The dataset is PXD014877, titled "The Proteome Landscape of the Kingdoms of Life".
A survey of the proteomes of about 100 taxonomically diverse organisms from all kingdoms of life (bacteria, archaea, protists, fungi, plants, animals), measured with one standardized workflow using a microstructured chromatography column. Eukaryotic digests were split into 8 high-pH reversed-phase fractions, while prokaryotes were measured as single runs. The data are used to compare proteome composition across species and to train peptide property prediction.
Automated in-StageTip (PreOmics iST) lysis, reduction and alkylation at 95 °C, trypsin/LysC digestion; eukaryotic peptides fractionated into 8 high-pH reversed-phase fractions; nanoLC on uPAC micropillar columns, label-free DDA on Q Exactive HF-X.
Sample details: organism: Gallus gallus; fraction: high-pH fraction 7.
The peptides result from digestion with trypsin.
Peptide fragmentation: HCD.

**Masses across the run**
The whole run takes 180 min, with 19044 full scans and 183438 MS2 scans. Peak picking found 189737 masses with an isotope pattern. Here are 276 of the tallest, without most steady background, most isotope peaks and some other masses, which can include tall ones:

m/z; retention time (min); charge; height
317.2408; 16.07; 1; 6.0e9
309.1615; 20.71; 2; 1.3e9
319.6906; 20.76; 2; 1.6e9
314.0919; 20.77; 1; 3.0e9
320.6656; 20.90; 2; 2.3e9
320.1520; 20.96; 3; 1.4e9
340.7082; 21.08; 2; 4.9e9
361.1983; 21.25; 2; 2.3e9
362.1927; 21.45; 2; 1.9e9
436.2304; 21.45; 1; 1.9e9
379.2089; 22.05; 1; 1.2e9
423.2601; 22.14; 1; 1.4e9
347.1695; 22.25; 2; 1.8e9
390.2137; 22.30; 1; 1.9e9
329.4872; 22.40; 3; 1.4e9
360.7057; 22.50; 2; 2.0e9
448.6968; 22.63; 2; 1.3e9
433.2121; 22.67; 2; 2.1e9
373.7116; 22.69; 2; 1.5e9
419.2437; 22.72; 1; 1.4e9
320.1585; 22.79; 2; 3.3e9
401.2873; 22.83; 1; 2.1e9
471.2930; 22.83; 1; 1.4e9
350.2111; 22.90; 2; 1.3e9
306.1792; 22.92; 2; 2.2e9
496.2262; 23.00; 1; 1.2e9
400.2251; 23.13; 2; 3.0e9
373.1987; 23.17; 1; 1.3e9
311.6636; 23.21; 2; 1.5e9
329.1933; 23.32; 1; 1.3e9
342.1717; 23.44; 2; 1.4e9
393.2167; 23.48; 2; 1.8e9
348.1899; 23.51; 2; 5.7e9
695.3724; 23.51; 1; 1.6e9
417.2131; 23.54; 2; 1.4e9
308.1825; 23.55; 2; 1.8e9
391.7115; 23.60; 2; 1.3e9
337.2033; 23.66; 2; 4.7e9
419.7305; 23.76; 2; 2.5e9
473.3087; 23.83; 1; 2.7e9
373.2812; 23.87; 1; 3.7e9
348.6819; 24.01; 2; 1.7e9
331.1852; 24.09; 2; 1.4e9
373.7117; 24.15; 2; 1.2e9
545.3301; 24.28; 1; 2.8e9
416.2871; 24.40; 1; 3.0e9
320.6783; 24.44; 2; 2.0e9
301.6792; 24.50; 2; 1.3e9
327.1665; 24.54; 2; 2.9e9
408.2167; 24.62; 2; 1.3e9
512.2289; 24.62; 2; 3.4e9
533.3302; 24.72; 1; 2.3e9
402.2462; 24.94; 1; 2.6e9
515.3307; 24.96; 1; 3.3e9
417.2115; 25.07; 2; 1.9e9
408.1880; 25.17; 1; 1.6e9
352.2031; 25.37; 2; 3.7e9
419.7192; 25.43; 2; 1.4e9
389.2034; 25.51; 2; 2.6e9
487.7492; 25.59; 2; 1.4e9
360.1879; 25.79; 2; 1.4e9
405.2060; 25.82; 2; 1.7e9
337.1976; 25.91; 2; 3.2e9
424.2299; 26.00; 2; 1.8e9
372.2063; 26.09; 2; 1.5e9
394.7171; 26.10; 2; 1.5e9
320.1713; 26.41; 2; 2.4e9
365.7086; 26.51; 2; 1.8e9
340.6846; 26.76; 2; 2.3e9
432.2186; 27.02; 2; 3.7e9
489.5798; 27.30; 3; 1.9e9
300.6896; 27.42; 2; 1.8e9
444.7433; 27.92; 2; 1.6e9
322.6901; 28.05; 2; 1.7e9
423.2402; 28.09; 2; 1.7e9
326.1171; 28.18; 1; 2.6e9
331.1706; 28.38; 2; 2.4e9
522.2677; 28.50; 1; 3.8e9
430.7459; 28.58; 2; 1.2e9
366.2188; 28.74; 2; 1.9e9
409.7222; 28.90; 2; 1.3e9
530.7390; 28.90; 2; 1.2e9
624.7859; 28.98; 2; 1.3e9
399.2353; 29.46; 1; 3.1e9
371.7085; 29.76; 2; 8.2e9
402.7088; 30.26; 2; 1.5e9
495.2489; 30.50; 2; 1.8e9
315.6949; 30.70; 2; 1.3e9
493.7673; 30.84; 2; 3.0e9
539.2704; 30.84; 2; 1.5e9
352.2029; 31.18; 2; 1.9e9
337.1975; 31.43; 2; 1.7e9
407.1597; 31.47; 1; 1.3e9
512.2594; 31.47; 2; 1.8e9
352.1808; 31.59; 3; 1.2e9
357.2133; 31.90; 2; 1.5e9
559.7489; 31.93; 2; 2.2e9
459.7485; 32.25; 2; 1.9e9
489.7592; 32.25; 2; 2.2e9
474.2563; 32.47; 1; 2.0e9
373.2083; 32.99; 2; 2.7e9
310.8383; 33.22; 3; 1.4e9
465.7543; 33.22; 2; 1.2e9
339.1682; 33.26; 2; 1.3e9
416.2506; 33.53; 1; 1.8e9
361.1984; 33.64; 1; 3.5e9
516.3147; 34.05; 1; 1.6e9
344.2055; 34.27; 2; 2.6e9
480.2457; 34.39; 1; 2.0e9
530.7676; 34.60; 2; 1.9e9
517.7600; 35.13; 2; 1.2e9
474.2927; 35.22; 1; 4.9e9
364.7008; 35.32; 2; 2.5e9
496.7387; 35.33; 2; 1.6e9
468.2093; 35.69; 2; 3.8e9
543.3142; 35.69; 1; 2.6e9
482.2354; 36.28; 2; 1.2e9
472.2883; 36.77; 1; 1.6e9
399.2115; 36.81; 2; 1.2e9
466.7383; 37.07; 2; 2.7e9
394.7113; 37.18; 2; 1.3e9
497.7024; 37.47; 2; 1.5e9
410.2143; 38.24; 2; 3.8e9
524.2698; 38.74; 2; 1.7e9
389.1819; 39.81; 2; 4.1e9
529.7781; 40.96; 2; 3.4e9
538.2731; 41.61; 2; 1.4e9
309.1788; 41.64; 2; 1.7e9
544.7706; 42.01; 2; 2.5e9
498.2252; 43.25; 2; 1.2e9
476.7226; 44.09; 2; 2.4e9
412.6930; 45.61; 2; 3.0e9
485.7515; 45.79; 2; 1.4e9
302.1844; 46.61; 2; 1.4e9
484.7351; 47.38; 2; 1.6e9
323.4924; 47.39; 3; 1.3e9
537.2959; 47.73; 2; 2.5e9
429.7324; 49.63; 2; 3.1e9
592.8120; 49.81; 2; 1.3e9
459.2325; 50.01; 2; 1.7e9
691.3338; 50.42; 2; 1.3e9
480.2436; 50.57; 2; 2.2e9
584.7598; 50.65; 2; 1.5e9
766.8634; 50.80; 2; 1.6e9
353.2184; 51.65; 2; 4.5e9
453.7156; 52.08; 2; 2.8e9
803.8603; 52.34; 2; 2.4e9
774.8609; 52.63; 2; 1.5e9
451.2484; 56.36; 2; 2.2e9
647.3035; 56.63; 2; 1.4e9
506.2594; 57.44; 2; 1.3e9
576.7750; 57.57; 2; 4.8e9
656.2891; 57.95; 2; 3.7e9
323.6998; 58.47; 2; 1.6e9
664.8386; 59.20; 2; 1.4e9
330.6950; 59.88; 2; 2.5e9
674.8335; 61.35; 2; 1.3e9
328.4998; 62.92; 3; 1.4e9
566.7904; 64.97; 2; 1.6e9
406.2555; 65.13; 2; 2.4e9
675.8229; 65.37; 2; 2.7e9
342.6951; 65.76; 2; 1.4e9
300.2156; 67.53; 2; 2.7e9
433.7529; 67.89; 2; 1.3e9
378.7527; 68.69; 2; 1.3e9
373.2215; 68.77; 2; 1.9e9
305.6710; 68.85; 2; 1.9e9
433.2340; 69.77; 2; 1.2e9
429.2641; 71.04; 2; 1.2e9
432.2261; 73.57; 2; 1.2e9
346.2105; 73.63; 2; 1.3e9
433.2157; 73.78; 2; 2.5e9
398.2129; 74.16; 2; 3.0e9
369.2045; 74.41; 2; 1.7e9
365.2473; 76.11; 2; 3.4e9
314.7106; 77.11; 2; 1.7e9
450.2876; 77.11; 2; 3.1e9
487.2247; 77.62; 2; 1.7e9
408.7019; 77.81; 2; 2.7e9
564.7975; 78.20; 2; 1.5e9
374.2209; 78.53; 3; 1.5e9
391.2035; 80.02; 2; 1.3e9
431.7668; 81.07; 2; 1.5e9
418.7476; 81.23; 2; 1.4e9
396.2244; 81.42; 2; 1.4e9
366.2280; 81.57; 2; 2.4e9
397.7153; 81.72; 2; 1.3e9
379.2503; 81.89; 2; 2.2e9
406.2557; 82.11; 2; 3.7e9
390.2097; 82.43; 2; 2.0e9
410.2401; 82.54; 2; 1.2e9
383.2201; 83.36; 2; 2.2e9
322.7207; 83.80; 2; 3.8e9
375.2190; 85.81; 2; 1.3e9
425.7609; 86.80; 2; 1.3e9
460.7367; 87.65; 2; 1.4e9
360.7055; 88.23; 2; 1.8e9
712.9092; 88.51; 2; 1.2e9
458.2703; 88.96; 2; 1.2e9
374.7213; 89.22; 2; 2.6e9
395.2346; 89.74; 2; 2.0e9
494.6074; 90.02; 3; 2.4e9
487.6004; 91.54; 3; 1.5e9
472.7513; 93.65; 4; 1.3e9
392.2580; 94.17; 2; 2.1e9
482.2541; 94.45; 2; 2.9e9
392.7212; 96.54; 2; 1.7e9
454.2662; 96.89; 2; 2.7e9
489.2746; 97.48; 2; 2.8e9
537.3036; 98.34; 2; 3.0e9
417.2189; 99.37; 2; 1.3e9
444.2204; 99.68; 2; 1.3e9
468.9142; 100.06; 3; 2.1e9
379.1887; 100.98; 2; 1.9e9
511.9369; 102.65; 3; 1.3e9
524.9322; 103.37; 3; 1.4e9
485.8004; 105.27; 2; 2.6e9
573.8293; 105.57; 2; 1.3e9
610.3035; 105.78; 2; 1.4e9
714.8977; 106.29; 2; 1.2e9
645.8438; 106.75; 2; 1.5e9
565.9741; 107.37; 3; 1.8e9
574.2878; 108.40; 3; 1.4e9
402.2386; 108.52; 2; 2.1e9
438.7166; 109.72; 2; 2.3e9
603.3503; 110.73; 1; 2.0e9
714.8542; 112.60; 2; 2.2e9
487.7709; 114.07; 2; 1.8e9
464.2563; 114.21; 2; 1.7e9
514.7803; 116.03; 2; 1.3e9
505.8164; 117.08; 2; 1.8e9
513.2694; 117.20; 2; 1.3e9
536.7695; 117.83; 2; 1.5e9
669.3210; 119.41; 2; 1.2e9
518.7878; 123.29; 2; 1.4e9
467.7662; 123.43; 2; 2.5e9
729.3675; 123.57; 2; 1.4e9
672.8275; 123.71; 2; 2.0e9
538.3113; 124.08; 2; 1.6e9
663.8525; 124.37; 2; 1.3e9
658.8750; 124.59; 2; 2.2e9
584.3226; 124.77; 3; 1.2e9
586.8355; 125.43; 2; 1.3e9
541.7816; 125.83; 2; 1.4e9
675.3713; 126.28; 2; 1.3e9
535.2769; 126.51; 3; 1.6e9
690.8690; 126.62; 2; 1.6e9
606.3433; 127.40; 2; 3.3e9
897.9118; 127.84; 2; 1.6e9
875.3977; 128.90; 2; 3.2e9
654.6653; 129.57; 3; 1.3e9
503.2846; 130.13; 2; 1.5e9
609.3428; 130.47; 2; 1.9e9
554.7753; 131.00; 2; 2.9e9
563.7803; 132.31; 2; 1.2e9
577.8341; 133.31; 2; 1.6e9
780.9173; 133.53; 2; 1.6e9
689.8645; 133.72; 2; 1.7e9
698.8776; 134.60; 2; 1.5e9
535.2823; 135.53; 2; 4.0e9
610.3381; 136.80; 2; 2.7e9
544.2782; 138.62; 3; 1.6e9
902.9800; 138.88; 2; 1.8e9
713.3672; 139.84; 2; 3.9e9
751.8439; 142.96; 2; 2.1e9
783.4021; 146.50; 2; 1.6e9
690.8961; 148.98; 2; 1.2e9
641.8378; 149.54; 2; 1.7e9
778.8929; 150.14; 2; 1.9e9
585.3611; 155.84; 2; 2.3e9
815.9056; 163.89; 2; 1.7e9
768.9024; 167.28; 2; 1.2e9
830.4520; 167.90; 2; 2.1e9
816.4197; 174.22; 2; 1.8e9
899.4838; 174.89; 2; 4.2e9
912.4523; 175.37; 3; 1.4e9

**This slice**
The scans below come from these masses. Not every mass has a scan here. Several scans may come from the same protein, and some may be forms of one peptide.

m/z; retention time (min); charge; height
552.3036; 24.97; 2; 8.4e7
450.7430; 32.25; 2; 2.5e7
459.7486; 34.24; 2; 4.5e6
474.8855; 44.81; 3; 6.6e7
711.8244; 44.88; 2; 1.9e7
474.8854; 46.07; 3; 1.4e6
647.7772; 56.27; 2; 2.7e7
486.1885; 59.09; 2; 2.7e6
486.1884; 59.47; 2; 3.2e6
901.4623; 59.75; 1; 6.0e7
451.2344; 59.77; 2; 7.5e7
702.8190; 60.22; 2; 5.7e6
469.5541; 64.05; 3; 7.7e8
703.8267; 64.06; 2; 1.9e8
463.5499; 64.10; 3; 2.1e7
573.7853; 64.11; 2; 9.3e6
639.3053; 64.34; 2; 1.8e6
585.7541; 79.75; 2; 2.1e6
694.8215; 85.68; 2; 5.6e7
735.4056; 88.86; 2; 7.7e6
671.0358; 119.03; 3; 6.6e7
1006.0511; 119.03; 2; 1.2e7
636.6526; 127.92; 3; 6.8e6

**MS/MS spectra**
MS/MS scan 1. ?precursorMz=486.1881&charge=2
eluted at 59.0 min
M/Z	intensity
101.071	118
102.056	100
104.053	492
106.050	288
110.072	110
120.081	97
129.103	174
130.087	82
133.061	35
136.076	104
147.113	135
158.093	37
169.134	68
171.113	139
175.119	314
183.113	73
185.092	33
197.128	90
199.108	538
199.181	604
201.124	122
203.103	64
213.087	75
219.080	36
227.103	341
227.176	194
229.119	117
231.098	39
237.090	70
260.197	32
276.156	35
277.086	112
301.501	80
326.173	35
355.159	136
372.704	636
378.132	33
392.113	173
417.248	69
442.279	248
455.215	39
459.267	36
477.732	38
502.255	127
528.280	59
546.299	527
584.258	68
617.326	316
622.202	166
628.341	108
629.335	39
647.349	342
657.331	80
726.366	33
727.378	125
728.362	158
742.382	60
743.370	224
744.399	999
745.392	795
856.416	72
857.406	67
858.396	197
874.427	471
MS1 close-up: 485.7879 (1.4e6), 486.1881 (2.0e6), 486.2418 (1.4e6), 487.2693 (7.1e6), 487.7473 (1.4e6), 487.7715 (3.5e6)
Assigned peaks: 106.050 [y1]; 237.090 [y2]; 231.098 [b2]; 378.132 [b3]; 622.202 [b5]; 219.080 [y2-H2O]; 213.087 [b2-H2O]; 203.103 [a2]; 102.056 [immonium E]; 104.053 [immonium M]
Shortlist: {"TEM[Oxidation]EDLMS": "75%"}

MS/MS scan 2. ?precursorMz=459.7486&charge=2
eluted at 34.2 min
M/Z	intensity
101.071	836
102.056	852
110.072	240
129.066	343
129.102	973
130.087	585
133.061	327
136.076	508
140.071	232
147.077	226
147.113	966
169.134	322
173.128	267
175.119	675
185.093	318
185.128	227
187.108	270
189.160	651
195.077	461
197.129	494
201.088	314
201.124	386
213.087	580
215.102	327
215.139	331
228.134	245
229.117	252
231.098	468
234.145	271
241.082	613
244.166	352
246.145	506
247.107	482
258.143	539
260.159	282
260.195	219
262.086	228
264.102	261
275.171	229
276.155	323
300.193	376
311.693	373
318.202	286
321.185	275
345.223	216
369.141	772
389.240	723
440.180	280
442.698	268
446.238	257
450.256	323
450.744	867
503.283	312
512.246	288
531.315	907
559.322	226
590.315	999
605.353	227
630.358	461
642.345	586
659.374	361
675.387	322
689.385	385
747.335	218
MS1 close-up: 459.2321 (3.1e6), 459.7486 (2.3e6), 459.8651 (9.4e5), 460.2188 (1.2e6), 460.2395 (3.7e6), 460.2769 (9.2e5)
Assigned peaks: 147.113 [y1]; 276.155 [y2]; 389.240 [y3]; 503.283 [y4]; 590.315 [y5]; 689.385 [y6]; 129.102 [y1-H2O]; 130.087 [y1-NH3]; 258.143 [y2-H2O]; 213.087 [b2-NH3]; 512.246 [b5-H2O]; 101.071 [a1]; 450.744 [precursor-H2O(2+)]; 102.056 [immonium E]
Shortlist: {"QTVSNLEK": "99%"}

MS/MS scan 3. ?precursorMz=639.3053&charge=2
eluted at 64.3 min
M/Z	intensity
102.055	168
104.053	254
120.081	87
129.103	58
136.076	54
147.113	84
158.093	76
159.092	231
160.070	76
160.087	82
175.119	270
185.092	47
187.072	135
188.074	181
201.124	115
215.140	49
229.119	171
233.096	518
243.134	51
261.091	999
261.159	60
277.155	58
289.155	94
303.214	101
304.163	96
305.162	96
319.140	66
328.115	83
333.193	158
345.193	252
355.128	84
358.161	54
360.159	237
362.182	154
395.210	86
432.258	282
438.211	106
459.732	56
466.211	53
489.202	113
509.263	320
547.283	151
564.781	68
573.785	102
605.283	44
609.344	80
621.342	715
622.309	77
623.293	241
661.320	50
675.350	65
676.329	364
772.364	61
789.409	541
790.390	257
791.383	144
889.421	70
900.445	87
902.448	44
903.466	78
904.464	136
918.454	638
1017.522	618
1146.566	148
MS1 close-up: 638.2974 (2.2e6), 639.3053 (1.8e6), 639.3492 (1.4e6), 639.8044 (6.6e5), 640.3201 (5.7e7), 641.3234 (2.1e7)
Assigned peaks: 147.113 [y1]; 303.214 [y2]; 432.258 [y3]; 547.283 [y4]; 676.329 [y5]; 789.409 [y6]; 395.210 [y6(2+)]; 918.454 [y7]; 459.732 [y7(2+)]; 1017.522 [y8]; 509.263 [y8(2+)]; 1146.566 [y9]; 573.785 [y9(2+)]; 261.091 [b2]; 360.159 [b3]; 489.202 [b4]; 129.103 [y1-H2O]; 900.445 [y7-H2O]; 564.781 [y9-H2O(2+)]; 233.096 [a2]; 201.124 [internal EV-CO]; 215.140 [internal EL-CO]; 229.119 [internal EV]; 243.134 [internal EL]; 358.161 [internal EVE]; 102.055 [immonium E]; 104.053 [immonium M]
Shortlist: {"MEVELEDERK": "99%"}

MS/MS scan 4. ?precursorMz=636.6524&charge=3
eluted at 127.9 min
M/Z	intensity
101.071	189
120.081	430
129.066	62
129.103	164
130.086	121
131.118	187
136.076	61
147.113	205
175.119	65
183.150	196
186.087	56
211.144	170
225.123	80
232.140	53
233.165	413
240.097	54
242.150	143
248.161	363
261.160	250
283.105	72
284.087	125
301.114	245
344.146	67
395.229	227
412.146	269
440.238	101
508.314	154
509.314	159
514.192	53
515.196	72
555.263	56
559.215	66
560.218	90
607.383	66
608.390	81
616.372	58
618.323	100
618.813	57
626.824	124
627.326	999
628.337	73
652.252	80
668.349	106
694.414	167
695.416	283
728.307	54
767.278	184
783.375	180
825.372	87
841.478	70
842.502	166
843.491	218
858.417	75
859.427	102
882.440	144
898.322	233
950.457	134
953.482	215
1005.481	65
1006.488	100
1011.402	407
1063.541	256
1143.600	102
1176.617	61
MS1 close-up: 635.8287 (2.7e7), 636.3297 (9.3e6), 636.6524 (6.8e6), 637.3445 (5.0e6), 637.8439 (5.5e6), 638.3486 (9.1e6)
Assigned peaks: 175.119 [y1]; 440.238 [y3]; 555.263 [y4]; 668.349 [y5]; 783.375 [y6]; 882.440 [y7]; 953.482 [y8]; 242.150 [b2]; 225.123 [b2-NH3]; 825.372 [b7-NH3]; 858.417 [b15-H2O(2+)]; 101.071 [immonium Q]
Shortlist: {"LQQELDDIAVDLDHQR": "90%"}
Likely interfering peptide: QDGQFSVLFTK, charge 2, m/z 635.33; its peaks: 147.113 [y1]; 248.161 [y2]; 301.114 [b3]; 395.229 [y3]; 508.314 [y4]; 607.383 [y5]; 694.414 [y6]; 841.478 [y7]

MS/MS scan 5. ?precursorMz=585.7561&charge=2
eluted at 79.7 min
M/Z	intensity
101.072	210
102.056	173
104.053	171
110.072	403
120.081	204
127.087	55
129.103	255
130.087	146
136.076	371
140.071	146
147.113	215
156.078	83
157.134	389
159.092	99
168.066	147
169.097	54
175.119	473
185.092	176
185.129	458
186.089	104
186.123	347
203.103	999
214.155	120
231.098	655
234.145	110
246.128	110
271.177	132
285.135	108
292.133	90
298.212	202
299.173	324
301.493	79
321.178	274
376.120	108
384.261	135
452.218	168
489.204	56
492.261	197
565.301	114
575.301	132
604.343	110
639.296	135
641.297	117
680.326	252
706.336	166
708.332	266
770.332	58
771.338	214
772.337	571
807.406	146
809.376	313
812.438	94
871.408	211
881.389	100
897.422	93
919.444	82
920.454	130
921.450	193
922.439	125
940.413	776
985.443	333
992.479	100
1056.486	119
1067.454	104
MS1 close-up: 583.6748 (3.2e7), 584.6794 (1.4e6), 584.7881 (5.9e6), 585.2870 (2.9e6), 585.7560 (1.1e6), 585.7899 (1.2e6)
Assigned peaks: 147.113 [y1]; 234.145 [y2]; 321.178 [y3]; 452.218 [y4]; 565.301 [y5]; 680.326 [y6]; 809.376 [y7]; 940.413 [y8]; 231.098 [b2]; 129.103 [y1-H2O]; 130.087 [y1-NH3]; 203.103 [a2]; 376.120 [internal MED]; 489.204 [internal MEDL]; 102.056 [immonium E]; 104.053 [immonium M]
Shortlist: {"TEMEDLMSSK": "99%"}

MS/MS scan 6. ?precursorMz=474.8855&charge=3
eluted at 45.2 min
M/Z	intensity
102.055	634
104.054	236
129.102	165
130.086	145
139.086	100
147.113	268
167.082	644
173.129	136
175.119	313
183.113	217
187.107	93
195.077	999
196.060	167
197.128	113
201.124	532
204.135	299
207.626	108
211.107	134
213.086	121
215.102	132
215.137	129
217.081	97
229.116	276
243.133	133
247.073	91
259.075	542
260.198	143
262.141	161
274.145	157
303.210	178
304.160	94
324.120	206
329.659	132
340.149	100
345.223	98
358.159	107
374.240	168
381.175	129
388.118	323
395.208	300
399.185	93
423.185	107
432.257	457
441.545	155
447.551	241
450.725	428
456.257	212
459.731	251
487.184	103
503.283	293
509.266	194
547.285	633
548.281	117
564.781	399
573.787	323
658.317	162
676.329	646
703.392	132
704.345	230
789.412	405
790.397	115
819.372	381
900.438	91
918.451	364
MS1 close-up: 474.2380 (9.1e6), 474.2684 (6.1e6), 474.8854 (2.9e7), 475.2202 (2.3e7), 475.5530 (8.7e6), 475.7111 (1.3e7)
Compared with scan 3, the neutral mass is about 145.04 Da heavier. Recurring here: that scan's y4, y5, y6, y6(2+), y7, y7(2+), y8(2+) and y9(2+).
Assigned peaks: 147.113 [y1]; 303.210 [y2]; 432.257 [y3]; 547.285 [y4]; 274.145 [y4(2+)]; 676.329 [y5]; 789.412 [y6]; 395.208 [y6(2+)]; 918.451 [y7]; 459.731 [y7(2+)]; 509.266 [y8(2+)]; 573.787 [y9(2+)]; 129.102 [y1-H2O]; 130.086 [y1-NH3]; 207.626 [y3-H2O(2+)]; 658.317 [y5-H2O]; 329.659 [y5-H2O(2+)]; 900.438 [y7-H2O]; 450.725 [y7-H2O(2+)]; 564.781 [y9-H2O(2+)]; 213.086 [b2-CH4SO]; 259.075 [b2-H2O]; 388.118 [b3-H2O]; 487.184 [b4-H2O]; 102.055 [a1]; 201.124 [internal EV-CO]; 211.107 [internal EV-H2O]; 215.137 [internal EL-CO]; 229.116 [internal EV]; 243.133 [internal EL]; 340.149 [internal EVE-H2O]; 358.159 [internal EVE]; 104.054 [immonium M]
Shortlist: {"EM[Oxidation]EVELEDERK": "99%"}

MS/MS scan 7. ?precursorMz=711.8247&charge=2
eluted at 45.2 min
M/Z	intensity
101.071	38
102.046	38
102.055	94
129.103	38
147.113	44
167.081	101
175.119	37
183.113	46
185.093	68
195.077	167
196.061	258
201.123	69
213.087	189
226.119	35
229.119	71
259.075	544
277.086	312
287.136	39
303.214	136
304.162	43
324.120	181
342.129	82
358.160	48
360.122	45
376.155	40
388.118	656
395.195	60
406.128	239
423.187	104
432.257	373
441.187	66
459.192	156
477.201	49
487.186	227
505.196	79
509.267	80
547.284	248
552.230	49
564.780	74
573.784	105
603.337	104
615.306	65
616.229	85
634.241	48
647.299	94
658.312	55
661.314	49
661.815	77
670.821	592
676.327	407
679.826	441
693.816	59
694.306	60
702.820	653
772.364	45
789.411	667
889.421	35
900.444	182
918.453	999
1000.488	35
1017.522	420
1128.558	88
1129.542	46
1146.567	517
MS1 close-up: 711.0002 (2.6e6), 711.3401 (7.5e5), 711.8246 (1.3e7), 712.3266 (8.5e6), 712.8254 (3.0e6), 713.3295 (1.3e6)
Same neutral mass as scan 6, in a different charge state and at about the same time. Shared peaks include that scan's y2, y3, y4, y5, y6, y7, y8(2+) and y9(2+).
Assigned peaks: 147.113 [y1]; 303.214 [y2]; 432.257 [y3]; 547.284 [y4]; 676.327 [y5]; 789.411 [y6]; 918.453 [y7]; 1017.522 [y8]; 509.267 [y8(2+)]; 1146.567 [y9]; 573.784 [y9(2+)]; 647.299 [y10(2+)]; 277.086 [b2]; 406.128 [b3]; 505.196 [b4]; 634.241 [b5]; 129.103 [y1-H2O]; 658.312 [y5-H2O]; 900.444 [y7-H2O]; 1000.488 [y8-NH3]; 1128.558 [y9-H2O]; 1129.542 [y9-NH3]; 564.780 [y9-H2O(2+)]; 615.306 [y10-CH4SO(2+)]; 213.087 [b2-CH4SO]; 259.075 [b2-H2O]; 342.129 [b3-CH4SO]; 388.118 [b3-H2O]; 487.186 [b4-H2O]; 616.229 [b5-H2O]; 102.055 [a1]; 477.201 [a4]; 679.826 [precursor-CH4SO(2+)]; 702.820 [precursor-H2O(2+)]; 201.123 [internal EV-CO]; 229.119 [internal EV]; 358.160 [internal EVE]; 376.155 [internal M[Oxidation]EV]
Shortlist: {"EM[Oxidation]EVELEDERK": "99%"}

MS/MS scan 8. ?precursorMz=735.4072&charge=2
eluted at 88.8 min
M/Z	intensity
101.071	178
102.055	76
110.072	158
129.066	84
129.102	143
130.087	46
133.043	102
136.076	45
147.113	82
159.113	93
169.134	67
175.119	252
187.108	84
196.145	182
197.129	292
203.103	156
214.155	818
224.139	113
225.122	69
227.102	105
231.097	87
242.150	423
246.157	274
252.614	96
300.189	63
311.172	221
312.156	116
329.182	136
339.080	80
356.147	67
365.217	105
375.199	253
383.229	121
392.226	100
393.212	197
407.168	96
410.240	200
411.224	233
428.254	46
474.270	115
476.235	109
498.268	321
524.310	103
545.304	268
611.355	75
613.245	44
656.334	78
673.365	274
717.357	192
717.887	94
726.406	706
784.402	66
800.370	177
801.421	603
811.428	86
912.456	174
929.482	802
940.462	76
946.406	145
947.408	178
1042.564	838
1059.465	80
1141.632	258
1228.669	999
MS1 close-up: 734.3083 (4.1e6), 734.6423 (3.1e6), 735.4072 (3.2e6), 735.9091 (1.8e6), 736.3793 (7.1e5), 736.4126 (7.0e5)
Assigned peaks: 175.119 [y1]; 246.157 [y2]; 375.199 [y3]; 474.270 [y4]; 545.304 [y5]; 673.365 [y6]; 801.421 [y7]; 929.482 [y8]; 1042.564 [y9]; 1141.632 [y10]; 1228.669 [y11]; 242.150 [b2]; 329.182 [b3]; 428.254 [b4]; 656.334 [y6-NH3]; 784.402 [y7-NH3]; 912.456 [y8-NH3]; 224.139 [b2-H2O]; 225.122 [b2-NH3]; 311.172 [b3-H2O]; 312.156 [b3-NH3]; 410.240 [b4-H2O]; 411.224 [b4-NH3]; 524.310 [b5-NH3]; 101.071 [a1]; 214.155 [a2]; 726.406 [precursor-H2O(2+)]; 159.113 [internal SV-CO]; 187.108 [internal SV]; 498.268 [internal LQQQ]; 102.055 [immonium E]
Shortlist: {"QISVLQQQAVEAR": "99%"}

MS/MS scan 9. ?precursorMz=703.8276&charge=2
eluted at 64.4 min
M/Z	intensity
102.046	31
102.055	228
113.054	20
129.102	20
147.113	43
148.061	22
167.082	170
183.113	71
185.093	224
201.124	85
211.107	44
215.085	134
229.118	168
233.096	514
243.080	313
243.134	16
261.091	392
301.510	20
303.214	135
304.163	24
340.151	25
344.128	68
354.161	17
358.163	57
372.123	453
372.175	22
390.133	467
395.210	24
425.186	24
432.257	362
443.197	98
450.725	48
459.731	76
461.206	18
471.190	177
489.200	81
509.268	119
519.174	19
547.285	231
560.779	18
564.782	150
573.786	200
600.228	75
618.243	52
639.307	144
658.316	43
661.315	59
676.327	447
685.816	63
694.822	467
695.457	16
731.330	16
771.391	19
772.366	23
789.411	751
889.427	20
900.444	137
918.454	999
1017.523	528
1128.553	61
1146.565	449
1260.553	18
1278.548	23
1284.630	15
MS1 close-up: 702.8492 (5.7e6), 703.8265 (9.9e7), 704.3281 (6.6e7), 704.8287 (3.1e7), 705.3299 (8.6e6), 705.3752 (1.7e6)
Relative to scan 6, the neutral mass is about 15.99 Da lighter. Shared peaks include scan 6's y4, y5, y6, y6(2+), y7, y7(2+), y8(2+) and y9(2+).
Assigned peaks: 147.113 [y1]; 303.214 [y2]; 432.257 [y3]; 547.285 [y4]; 676.327 [y5]; 789.411 [y6]; 395.210 [y6(2+)]; 918.454 [y7]; 459.731 [y7(2+)]; 1017.523 [y8]; 509.268 [y8(2+)]; 1146.565 [y9]; 573.786 [y9(2+)]; 639.307 [y10(2+)]; 261.091 [b2]; 390.133 [b3]; 489.200 [b4]; 618.243 [b5]; 731.330 [b6]; 1260.553 [b10]; 129.102 [y1-H2O]; 658.316 [y5-H2O]; 900.444 [y7-H2O]; 450.725 [y7-H2O(2+)]; 1128.553 [y9-H2O]; 564.782 [y9-H2O(2+)]; 243.080 [b2-H2O]; 372.123 [b3-H2O]; 471.190 [b4-H2O]; 600.228 [b5-H2O]; 102.055 [a1]; 233.096 [a2]; 461.206 [a4]; 694.822 [precursor-H2O(2+)]; 201.124 [internal EV-CO]; 211.107 [internal EV-H2O]; 229.118 [internal EV]; 243.134 [internal EL]; 340.151 [internal EVE-H2O]; 358.163 [internal EVE]; 372.175 [internal ELE]
Shortlist: {"EMEVELEDERK": "99%"}

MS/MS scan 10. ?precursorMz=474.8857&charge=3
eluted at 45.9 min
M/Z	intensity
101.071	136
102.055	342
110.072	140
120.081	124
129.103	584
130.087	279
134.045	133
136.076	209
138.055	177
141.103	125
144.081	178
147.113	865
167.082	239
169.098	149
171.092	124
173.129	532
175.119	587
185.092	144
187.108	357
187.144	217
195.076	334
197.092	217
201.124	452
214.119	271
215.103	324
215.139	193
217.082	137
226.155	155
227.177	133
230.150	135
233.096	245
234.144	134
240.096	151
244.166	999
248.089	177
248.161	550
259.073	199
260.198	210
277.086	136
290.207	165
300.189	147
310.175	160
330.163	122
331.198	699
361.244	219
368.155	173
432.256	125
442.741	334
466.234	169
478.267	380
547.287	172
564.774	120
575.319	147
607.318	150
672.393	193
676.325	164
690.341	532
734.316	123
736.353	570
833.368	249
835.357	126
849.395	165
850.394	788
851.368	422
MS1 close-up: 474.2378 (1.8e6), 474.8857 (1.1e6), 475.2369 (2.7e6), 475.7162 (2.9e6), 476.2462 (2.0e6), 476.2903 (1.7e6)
The same neutral mass as scan 7, in a different charge state. Shared peaks include that scan's b2, y1, y3, y4 and y5.
Assigned peaks: 147.113 [y1]; 432.256 [y3]; 547.287 [y4]; 676.325 [y5]; 277.086 [b2]; 129.103 [y1-H2O]; 130.087 [y1-NH3]; 564.774 [y9-H2O(2+)]; 259.073 [b2-H2O]; 102.055 [a1]
Shortlist: {"EM[Oxidation]EVELEDERK": "90%"}

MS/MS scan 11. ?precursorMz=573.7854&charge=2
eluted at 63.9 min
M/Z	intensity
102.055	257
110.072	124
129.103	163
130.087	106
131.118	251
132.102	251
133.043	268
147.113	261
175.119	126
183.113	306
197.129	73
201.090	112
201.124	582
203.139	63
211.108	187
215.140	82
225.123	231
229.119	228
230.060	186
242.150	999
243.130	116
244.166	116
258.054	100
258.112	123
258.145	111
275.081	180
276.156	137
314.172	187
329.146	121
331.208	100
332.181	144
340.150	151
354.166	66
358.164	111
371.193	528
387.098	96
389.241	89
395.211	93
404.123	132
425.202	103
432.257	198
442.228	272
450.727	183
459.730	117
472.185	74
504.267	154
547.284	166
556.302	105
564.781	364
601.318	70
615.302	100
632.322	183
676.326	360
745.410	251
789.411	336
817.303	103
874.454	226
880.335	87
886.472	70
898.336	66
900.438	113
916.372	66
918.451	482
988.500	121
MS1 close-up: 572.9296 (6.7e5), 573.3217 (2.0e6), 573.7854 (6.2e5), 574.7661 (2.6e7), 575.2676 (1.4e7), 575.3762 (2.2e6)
Relative to scan 3, the neutral mass is about 131.04 Da lighter. Shared peaks include scan 3's y1, y3, y4, y5, y6, y6(2+), y7 and y7(2+). Moved by the same mass: that scan's b3 to 229.119 (b2 here), b4 to 358.164 (b3 here).
Assigned peaks: 147.113 [y1]; 432.257 [y3]; 547.284 [y4]; 676.326 [y5]; 789.411 [y6]; 395.211 [y6(2+)]; 918.451 [y7]; 459.730 [y7(2+)]; 229.119 [b2]; 358.164 [b3]; 129.103 [y1-H2O]; 130.087 [y1-NH3]; 900.438 [y7-H2O]; 450.727 [y7-H2O(2+)]; 211.108 [b2-H2O]; 340.150 [b3-H2O]; 102.055 [a1]; 201.124 [a2]; 564.781 [precursor-H2O(2+)]
Shortlist: {"EVELEDERK": "98%"}

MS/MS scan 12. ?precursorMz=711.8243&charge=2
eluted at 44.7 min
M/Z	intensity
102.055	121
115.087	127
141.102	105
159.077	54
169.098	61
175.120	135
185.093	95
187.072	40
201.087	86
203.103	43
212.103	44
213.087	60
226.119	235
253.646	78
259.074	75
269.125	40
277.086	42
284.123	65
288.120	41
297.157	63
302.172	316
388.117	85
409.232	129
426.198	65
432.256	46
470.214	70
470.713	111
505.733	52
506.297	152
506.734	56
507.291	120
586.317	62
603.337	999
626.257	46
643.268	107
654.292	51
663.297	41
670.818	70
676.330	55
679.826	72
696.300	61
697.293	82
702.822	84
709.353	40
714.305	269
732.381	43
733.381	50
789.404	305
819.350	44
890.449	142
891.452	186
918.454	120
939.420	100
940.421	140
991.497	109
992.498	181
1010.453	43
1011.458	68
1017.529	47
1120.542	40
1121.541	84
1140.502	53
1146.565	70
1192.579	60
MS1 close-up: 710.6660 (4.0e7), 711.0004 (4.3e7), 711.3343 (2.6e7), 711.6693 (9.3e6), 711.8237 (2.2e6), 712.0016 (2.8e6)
The same neutral mass as scan 6, in a different charge state. Recurring here: that scan's y3, y5, y6 and y7.
Assigned peaks: 432.256 [y3]; 676.330 [y5]; 789.404 [y6]; 918.454 [y7]; 1017.529 [y8]; 1146.565 [y9]; 277.086 [b2]; 213.087 [b2-CH4SO]; 259.074 [b2-H2O]; 388.117 [b3-H2O]; 102.055 [a1]; 679.826 [precursor-CH4SO(2+)]; 702.822 [precursor-H2O(2+)]
Shortlist: {"EM[Oxidation]EVELEDERK": "99%"}

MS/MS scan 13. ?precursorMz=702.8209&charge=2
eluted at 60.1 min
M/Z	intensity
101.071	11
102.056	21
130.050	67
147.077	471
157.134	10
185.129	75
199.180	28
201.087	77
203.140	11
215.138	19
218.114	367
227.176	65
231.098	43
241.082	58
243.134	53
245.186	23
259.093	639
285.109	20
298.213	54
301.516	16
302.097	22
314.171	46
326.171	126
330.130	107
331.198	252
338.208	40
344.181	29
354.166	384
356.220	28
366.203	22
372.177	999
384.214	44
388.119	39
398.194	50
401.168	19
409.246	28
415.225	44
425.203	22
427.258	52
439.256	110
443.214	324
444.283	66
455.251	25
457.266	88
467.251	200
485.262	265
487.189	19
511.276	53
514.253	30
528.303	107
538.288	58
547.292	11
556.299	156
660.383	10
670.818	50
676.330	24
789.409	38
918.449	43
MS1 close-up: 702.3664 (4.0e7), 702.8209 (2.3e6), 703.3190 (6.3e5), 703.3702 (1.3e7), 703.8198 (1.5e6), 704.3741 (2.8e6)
Assigned peaks: -
Shortlist: no peptide assigned

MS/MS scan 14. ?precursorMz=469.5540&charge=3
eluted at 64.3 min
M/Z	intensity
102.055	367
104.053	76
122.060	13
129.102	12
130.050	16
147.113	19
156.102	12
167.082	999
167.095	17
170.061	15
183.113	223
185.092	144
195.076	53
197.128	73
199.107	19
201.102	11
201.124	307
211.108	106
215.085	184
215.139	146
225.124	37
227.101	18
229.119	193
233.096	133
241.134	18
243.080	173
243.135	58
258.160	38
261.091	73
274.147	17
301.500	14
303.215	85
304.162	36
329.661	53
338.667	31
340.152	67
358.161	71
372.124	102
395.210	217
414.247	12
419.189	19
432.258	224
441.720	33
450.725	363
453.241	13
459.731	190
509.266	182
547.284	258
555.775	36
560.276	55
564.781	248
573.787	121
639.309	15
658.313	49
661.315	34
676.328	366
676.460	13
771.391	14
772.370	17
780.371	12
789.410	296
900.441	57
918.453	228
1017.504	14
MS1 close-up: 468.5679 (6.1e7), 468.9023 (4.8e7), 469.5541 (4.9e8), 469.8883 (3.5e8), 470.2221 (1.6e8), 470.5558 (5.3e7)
Same neutral mass as scan 9, at another charge and at about the same time. Shared peaks include that scan's y5, y6, y6(2+), y7, y7(2+), y8(2+), y9(2+) and y10(2+).
Assigned peaks: 147.113 [y1]; 303.215 [y2]; 432.258 [y3]; 547.284 [y4]; 274.147 [y4(2+)]; 676.328 [y5]; 338.667 [y5(2+)]; 789.410 [y6]; 395.210 [y6(2+)]; 918.453 [y7]; 459.731 [y7(2+)]; 509.266 [y8(2+)]; 573.787 [y9(2+)]; 639.309 [y10(2+)]; 261.091 [b2]; 129.102 [y1-H2O]; 414.247 [y3-H2O]; 658.313 [y5-H2O]; 329.661 [y5-H2O(2+)]; 900.441 [y7-H2O]; 450.725 [y7-H2O(2+)]; 564.781 [y9-H2O(2+)]; 243.080 [b2-H2O]; 372.124 [b3-H2O]; 102.055 [a1]; 233.096 [a2]; 201.124 [internal EV-CO]; 211.108 [internal EV-H2O]; 215.139 [internal EL-CO]; 225.124 [internal EL-H2O]; 229.119 [internal EV]; 243.135 [internal EL]; 340.152 [internal EVE-H2O]; 358.161 [internal EVE]; 104.053 [immonium M]
Shortlist: {"EMEVELEDERK": "99%"}

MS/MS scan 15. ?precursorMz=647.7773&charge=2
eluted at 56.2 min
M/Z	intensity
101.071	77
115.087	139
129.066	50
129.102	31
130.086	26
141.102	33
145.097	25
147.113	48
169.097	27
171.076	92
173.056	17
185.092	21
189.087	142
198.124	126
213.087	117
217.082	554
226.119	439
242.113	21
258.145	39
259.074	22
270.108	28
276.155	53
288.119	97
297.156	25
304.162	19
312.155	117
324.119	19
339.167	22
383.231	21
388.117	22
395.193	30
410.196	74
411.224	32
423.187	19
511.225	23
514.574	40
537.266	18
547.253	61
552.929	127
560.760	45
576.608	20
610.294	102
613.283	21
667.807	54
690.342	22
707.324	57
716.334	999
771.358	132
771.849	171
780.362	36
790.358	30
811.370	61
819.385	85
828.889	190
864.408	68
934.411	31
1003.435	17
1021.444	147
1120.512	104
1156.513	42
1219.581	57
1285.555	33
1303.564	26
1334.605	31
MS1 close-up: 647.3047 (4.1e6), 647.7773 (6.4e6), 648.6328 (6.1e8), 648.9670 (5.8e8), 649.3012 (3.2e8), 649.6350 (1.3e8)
Assigned peaks: 304.162 [y2]; 790.358 [y6]; 213.087 [b2-CH4SO]; 259.074 [b2-H2O]; 388.117 [b3-H2O]
Shortlist: {"EM[Oxidation]EVELEDER": "55%", "TEGEEAMAEAEK": "10%"}
The fragments do not clearly separate these candidates.
Likely interfering peptide: TDAPQPDVVSDEREEEK, charge 3, m/z 648.63; its peaks: 147.113 [y1]; 217.082 [b2]; 276.155 [y2]; 288.119 [b3]; 690.342 [y5]; 819.385 [y6]; 934.411 [y7]; 1021.444 [y8]; 1120.512 [y9]; 1219.581 [y10]; 1334.605 [y11]

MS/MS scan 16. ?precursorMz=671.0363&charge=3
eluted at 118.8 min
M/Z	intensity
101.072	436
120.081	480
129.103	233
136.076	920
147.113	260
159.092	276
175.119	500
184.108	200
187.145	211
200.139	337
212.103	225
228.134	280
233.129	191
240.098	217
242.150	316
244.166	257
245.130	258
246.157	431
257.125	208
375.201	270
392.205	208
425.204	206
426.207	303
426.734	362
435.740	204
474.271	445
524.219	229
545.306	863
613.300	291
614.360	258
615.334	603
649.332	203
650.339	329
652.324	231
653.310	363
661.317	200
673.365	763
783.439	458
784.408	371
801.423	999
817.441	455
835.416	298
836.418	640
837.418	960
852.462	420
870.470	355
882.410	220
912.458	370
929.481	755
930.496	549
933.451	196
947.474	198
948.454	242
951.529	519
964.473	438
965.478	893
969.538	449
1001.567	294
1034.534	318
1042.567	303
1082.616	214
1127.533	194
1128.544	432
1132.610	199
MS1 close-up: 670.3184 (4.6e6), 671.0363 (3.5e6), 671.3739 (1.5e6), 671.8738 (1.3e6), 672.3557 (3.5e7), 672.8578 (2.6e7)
Relative to scan 8, this peptide measures about 541.29 Da heavier. The peaks in common include that scan's y2, y3, y4, y5, y6, y7, y8 and y9. Shifted by that mass: scan 8's b2 to 783.439 (b6 here), b3 to 870.470 (b7 here), b4 to 969.538 (b8 here).
Assigned peaks: 175.119 [y1]; 246.157 [y2]; 375.201 [y3]; 474.271 [y4]; 545.306 [y5]; 673.365 [y6]; 801.423 [y7]; 929.481 [y8]; 1042.567 [y9]; 228.134 [b2]; 783.439 [b6]; 870.470 [b7]; 435.740 [b7(2+)]; 969.538 [b8]; 1082.616 [b9]; 912.458 [y8-NH3]; 852.462 [b7-H2O]; 426.734 [b7-H2O(2+)]; 951.529 [b8-H2O]; 200.139 [a2]; 242.150 [internal QI]; 257.125 [internal QQ]; 101.072 [immonium Q]
Shortlist: {"NLEK[Carbamidomethyl]QISVLQQQAVEAR": "65%", "NLE[Carbamidomethyl]KQISVLQQQAVEAR": "5%"}
The site of the modification is ambiguous.

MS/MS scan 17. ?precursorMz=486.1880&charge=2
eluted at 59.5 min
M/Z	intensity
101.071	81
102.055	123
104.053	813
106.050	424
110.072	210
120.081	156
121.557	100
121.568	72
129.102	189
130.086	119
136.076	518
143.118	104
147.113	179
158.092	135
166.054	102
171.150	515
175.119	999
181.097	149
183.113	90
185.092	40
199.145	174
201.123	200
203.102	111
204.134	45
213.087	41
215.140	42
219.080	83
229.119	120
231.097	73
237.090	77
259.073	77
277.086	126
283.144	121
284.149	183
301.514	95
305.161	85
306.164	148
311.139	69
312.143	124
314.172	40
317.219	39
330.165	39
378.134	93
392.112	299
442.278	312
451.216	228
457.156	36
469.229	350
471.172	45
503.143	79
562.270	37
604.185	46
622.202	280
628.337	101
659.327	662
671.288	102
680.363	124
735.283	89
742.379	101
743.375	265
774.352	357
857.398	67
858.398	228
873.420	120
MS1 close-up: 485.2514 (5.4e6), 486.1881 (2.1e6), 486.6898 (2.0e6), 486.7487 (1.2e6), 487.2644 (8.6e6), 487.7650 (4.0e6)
Assigned peaks: 106.050 [y1]; 237.090 [y2]; 231.097 [b2]; 378.134 [b3]; 622.202 [b5]; 735.283 [b6]; 219.080 [y2-H2O]; 213.087 [b2-H2O]; 604.185 [b5-H2O]; 671.288 [b6-CH4SO]; 203.102 [a2]; 102.055 [immonium E]; 104.053 [immonium M]
Shortlist: {"TEM[Oxidation]EDLMS": "75%"}

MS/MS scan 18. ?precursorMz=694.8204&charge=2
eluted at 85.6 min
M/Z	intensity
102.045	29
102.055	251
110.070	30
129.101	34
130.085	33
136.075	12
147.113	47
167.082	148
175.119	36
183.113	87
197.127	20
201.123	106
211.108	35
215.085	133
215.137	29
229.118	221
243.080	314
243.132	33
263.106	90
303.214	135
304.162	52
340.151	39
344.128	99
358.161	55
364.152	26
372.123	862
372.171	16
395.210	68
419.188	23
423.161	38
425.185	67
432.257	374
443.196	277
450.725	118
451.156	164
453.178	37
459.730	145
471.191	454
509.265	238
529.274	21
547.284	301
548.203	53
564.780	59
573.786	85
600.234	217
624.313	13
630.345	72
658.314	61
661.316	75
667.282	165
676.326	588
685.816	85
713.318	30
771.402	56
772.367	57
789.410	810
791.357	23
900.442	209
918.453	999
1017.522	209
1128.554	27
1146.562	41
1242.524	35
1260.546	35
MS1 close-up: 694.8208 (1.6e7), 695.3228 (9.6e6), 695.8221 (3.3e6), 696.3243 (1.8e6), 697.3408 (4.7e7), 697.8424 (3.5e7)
Assigned peaks: -
Shortlist: unassigned

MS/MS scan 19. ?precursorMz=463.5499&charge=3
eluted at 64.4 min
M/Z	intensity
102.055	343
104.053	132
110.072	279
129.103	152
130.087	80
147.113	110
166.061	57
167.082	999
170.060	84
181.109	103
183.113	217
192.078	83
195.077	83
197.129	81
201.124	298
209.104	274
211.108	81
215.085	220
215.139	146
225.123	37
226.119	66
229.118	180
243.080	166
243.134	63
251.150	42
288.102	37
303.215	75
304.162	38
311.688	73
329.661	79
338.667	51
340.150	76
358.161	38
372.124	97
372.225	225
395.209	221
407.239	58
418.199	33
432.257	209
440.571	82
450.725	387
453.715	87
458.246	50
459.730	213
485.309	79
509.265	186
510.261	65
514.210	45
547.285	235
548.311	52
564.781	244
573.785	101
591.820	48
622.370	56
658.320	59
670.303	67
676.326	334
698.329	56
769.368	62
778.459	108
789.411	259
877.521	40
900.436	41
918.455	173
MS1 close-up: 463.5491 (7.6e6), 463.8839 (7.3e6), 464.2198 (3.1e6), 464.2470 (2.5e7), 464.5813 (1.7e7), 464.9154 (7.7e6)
Compared with scan 14, the neutral mass is about 18.01 Da lighter. Recurring here: scan 14's y4, y5, y5(2+), y6, y6(2+), y7, y7(2+) and y8(2+). Moved by the same mass, divided by the ion's charge: scan 14's y9(2+) to 564.781.
Assigned peaks: 147.113 [y1]; 303.215 [y2]; 432.257 [y3]; 547.285 [y4]; 676.326 [y5]; 338.667 [y5(2+)]; 789.411 [y6]; 395.209 [y6(2+)]; 918.455 [y7]; 459.730 [y7(2+)]; 509.265 [y8(2+)]; 564.781 [y9(2+)]; 372.124 [b3]; 129.103 [y1-H2O]; 130.087 [y1-NH3]; 658.320 [y5-H2O]; 329.661 [y5-H2O(2+)]; 900.436 [y7-H2O]; 450.725 [y7-H2O(2+)]; 243.080 [b2-H2O]; 102.055 [a1]; 183.113 [internal E[Dehydrated]V-CO]; 201.124 [internal VE-CO]; 211.108 [internal E[Dehydrated]V]; 215.139 [internal EL-CO]; 225.123 [internal EL-H2O]; 229.118 [internal VE]; 243.134 [internal EL]; 340.150 [internal E[Dehydrated]VE]; 358.161 [internal LED]; 104.053 [immonium M]
Shortlist: {"EME[Dehydrated]VELEDERK": "65%", "E[Dehydrated]MEVELEDERK": "20%"}
The site of the modification is ambiguous.

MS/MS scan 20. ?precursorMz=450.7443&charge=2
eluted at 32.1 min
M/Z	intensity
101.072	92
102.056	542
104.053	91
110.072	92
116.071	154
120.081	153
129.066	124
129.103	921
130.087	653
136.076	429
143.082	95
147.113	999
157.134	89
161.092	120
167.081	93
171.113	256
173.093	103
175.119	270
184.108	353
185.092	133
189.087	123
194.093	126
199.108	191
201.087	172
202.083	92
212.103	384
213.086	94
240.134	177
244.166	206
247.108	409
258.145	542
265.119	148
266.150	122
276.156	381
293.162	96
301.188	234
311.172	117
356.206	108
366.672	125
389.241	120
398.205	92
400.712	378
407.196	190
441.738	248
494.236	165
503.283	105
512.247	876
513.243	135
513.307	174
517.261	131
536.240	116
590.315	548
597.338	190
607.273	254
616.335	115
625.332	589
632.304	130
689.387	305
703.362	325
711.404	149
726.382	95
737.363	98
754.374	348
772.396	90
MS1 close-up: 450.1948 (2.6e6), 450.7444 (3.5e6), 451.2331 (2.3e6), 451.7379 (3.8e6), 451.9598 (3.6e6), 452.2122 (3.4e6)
Compared with scan 2, this peptide measures about 18.01 Da lighter. Shared peaks include scan 2's y1, y2, y3, y4, y5 and y6.
Assigned peaks: 147.113 [y1]; 276.156 [y2]; 389.241 [y3]; 503.283 [y4]; 590.315 [y5]; 689.387 [y6]; 212.103 [b2]; 311.172 [b3]; 398.205 [b4]; 512.247 [b5]; 625.332 [b6]; 754.374 [b7]; 129.103 [y1-H2O]; 130.087 [y1-NH3]; 258.145 [y2-H2O]; 194.093 [b2-H2O]; 293.162 [b3-H2O]; 494.236 [b5-H2O]; 101.072 [a1]; 184.108 [a2]; 597.338 [a6]; 726.382 [a7]; 441.738 [precursor-H2O(2+)]; 202.083 [internal SN]; 102.056 [immonium E]
Shortlist: {"QT[Dehydrated]VSNLEK": "90%"}

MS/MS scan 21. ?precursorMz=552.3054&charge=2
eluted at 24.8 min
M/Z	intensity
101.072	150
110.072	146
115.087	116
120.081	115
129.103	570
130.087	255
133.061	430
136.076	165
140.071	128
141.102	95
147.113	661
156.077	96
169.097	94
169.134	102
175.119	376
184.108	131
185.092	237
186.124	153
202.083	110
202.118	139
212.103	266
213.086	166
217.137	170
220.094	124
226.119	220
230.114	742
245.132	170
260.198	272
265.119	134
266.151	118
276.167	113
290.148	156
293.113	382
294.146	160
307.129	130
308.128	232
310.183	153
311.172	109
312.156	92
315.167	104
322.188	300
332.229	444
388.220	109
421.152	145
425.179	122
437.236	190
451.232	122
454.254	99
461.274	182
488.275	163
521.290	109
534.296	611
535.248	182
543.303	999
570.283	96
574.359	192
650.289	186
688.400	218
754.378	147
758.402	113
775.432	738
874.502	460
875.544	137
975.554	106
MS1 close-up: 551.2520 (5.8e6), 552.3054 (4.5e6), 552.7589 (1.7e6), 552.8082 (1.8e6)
Compared with scan 2, this peptide measures about 185.11 Da heavier. Recurring here: scan 2's y1. Moved by the same mass: scan 2's y2 to 461.274 (y3 here), y3 to 574.359 (y4 here), y4 to 688.400 (y5 here), y5 to 775.432 (y6 here), y6 to 874.502 (y7 here).
Assigned peaks: 147.113 [y1]; 332.229 [y2]; 461.274 [y3]; 574.359 [y4]; 688.400 [y5]; 775.432 [y6]; 388.220 [y6(2+)]; 874.502 [y7]; 975.554 [y8]; 488.275 [y8(2+)]; 230.114 [b2]; 129.103 [y1-H2O]; 130.087 [y1-NH3]; 758.402 [y6-NH3]; 212.103 [b2-H2O]; 213.086 [b2-NH3]; 311.172 [b3-H2O]; 312.156 [b3-NH3]; 754.378 [b7-H2O]; 101.072 [a1]; 202.118 [a2]; 543.303 [precursor-H2O(2+)]; 202.083 [internal SN]; 315.167 [internal EK[Carbamidomethyl]]
Shortlist: {"QTVSNLEK[Carbamidomethyl]K": "75%"}

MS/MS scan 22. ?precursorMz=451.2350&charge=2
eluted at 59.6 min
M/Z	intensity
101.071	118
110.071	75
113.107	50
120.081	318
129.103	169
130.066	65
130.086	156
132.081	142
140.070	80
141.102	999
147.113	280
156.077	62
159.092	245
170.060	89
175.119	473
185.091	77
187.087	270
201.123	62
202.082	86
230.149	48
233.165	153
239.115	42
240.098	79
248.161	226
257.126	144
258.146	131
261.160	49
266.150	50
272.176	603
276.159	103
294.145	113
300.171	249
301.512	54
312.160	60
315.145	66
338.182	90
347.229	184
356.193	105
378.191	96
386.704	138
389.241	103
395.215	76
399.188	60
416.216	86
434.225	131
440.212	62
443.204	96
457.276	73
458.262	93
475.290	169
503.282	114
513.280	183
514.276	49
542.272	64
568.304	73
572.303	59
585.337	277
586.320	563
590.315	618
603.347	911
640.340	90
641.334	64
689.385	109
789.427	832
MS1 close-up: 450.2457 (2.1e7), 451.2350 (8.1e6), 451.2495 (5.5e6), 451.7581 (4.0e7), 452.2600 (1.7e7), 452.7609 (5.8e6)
Compared with scan 2, the neutral mass is about 17.03 Da lighter. Recurring here: scan 2's y1, y2, y3, y4, y5 and y6.
Assigned peaks: 147.113 [y1]; 276.159 [y2]; 389.241 [y3]; 503.282 [y4]; 590.315 [y5]; 689.385 [y6]; 312.160 [b3]; 399.188 [b4]; 129.103 [y1-H2O]; 130.086 [y1-NH3]; 258.146 [y2-H2O]; 572.303 [y5-H2O]; 294.145 [b3-H2O]; 185.091 [a2]; 101.071 [immonium Q]
Shortlist: {"[Gln->pyro-Glu]-QTVSNLEK": "99%"}

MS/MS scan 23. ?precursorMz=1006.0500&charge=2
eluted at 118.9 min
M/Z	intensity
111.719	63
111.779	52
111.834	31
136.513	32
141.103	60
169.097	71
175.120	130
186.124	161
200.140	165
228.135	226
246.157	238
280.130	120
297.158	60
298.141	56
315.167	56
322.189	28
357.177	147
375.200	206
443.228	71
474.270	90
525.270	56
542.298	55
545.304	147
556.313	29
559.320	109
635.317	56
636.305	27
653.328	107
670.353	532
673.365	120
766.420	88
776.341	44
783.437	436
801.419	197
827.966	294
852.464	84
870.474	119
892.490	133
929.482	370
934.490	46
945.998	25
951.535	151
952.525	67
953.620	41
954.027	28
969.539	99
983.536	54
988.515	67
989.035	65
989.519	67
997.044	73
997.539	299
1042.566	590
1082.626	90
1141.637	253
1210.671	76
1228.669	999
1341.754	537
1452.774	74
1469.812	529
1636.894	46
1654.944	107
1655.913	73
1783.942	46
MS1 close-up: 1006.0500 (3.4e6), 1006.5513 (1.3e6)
Compared with scan 8, this peptide measures about 541.29 Da heavier. Shared peaks include scan 8's y4, y5, y6, y7, y8, y9, y10 and y11. Moved by the same mass: scan 8's b2 to 783.437 (b6 here), b3 to 870.474 (b7 here), b4 to 969.539 (b8 here).
Assigned peaks: 175.120 [y1]; 246.157 [y2]; 375.200 [y3]; 474.270 [y4]; 545.304 [y5]; 673.365 [y6]; 801.419 [y7]; 929.482 [y8]; 1042.566 [y9]; 1141.637 [y10]; 1228.669 [y11]; 1341.754 [y12]; 1469.812 [y13]; 827.966 [y14(2+)]; 892.490 [y15(2+)]; 228.135 [b2]; 357.177 [b3]; 542.298 [b4]; 670.353 [b5]; 783.437 [b6]; 870.474 [b7]; 969.539 [b8]; 1082.626 [b9]; 1210.671 [b10]; 1636.894 [b14]; 1452.774 [y13-NH3]; 525.270 [b4-NH3]; 653.328 [b5-NH3]; 766.420 [b6-NH3]; 852.464 [b7-H2O]; 951.535 [b8-H2O]; 200.140 [a2]; 997.044 [precursor-H2O(2+)]; 997.539 [precursor-NH3(2+)]; 297.158 [internal EK[Carbamidomethyl]-H2O]; 315.167 [internal EK[Carbamidomethyl]]; 443.228 [internal EK[Carbamidomethyl]Q]; 556.313 [internal LEK[Carbamidomethyl]Q]
Shortlist: {"NLEK[Carbamidomethyl]QISVLQQQAVEAR": "90%"}

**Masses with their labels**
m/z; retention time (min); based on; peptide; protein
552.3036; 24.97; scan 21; QTVSNLEK[Carbamidomethyl]K (uncertain); MYH9, if the peptide is right
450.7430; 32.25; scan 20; QT[Dehydrated]VSNLEK; MYH9
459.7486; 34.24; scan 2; QTVSNLEK; MYH9
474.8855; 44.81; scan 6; EM[Oxidation]EVELEDERK; MYH9
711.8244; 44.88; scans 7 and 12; EM[Oxidation]EVELEDERK; MYH9
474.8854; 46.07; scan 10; EM[Oxidation]EVELEDERK; MYH9
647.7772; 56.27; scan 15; EM[Oxidation]EVELEDER (uncertain); MYH9, if the peptide is right
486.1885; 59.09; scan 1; TEM[Oxidation]EDLMS (uncertain); MYH9, if the peptide is right
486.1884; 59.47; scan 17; TEM[Oxidation]EDLMS (uncertain); MYH9, if the peptide is right
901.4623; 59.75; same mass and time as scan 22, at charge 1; [Gln->pyro-Glu]-QTVSNLEK; MYH9
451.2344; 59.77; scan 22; [Gln->pyro-Glu]-QTVSNLEK; MYH9
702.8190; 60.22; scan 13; no label; -
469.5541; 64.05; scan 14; EMEVELEDERK; MYH9
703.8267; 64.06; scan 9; EMEVELEDERK; MYH9
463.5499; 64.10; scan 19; EME[Dehydrated]VELEDERK (site uncertain); MYH9
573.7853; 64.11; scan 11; EVELEDERK; MYH9
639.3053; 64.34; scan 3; MEVELEDERK; MYH9
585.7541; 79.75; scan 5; TEMEDLMSSK; MYH9
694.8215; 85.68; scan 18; no label; -
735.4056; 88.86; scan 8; QISVLQQQAVEAR; MYH9
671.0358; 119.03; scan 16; NLEK[Carbamidomethyl]QISVLQQQAVEAR (uncertain); MYH9, if the peptide is right
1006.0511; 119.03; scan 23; NLEK[Carbamidomethyl]QISVLQQQAVEAR; MYH9
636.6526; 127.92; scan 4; LQQELDDIAVDLDHQR; MYH9

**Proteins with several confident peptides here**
- Scans 2, 3, 4, 5, 6, 7, 8, 9, 10, 11, 12, 14, 19, 20, 22 and 23: 8 peptides of Myosin-9 (MYH9, P14105). These scans cover residues 1354-1370, 1418-1441, 1504-1513 and 1593-1603 of its 1959 residues. Scans 1, 15, 16, 17 and 21 may belong here too.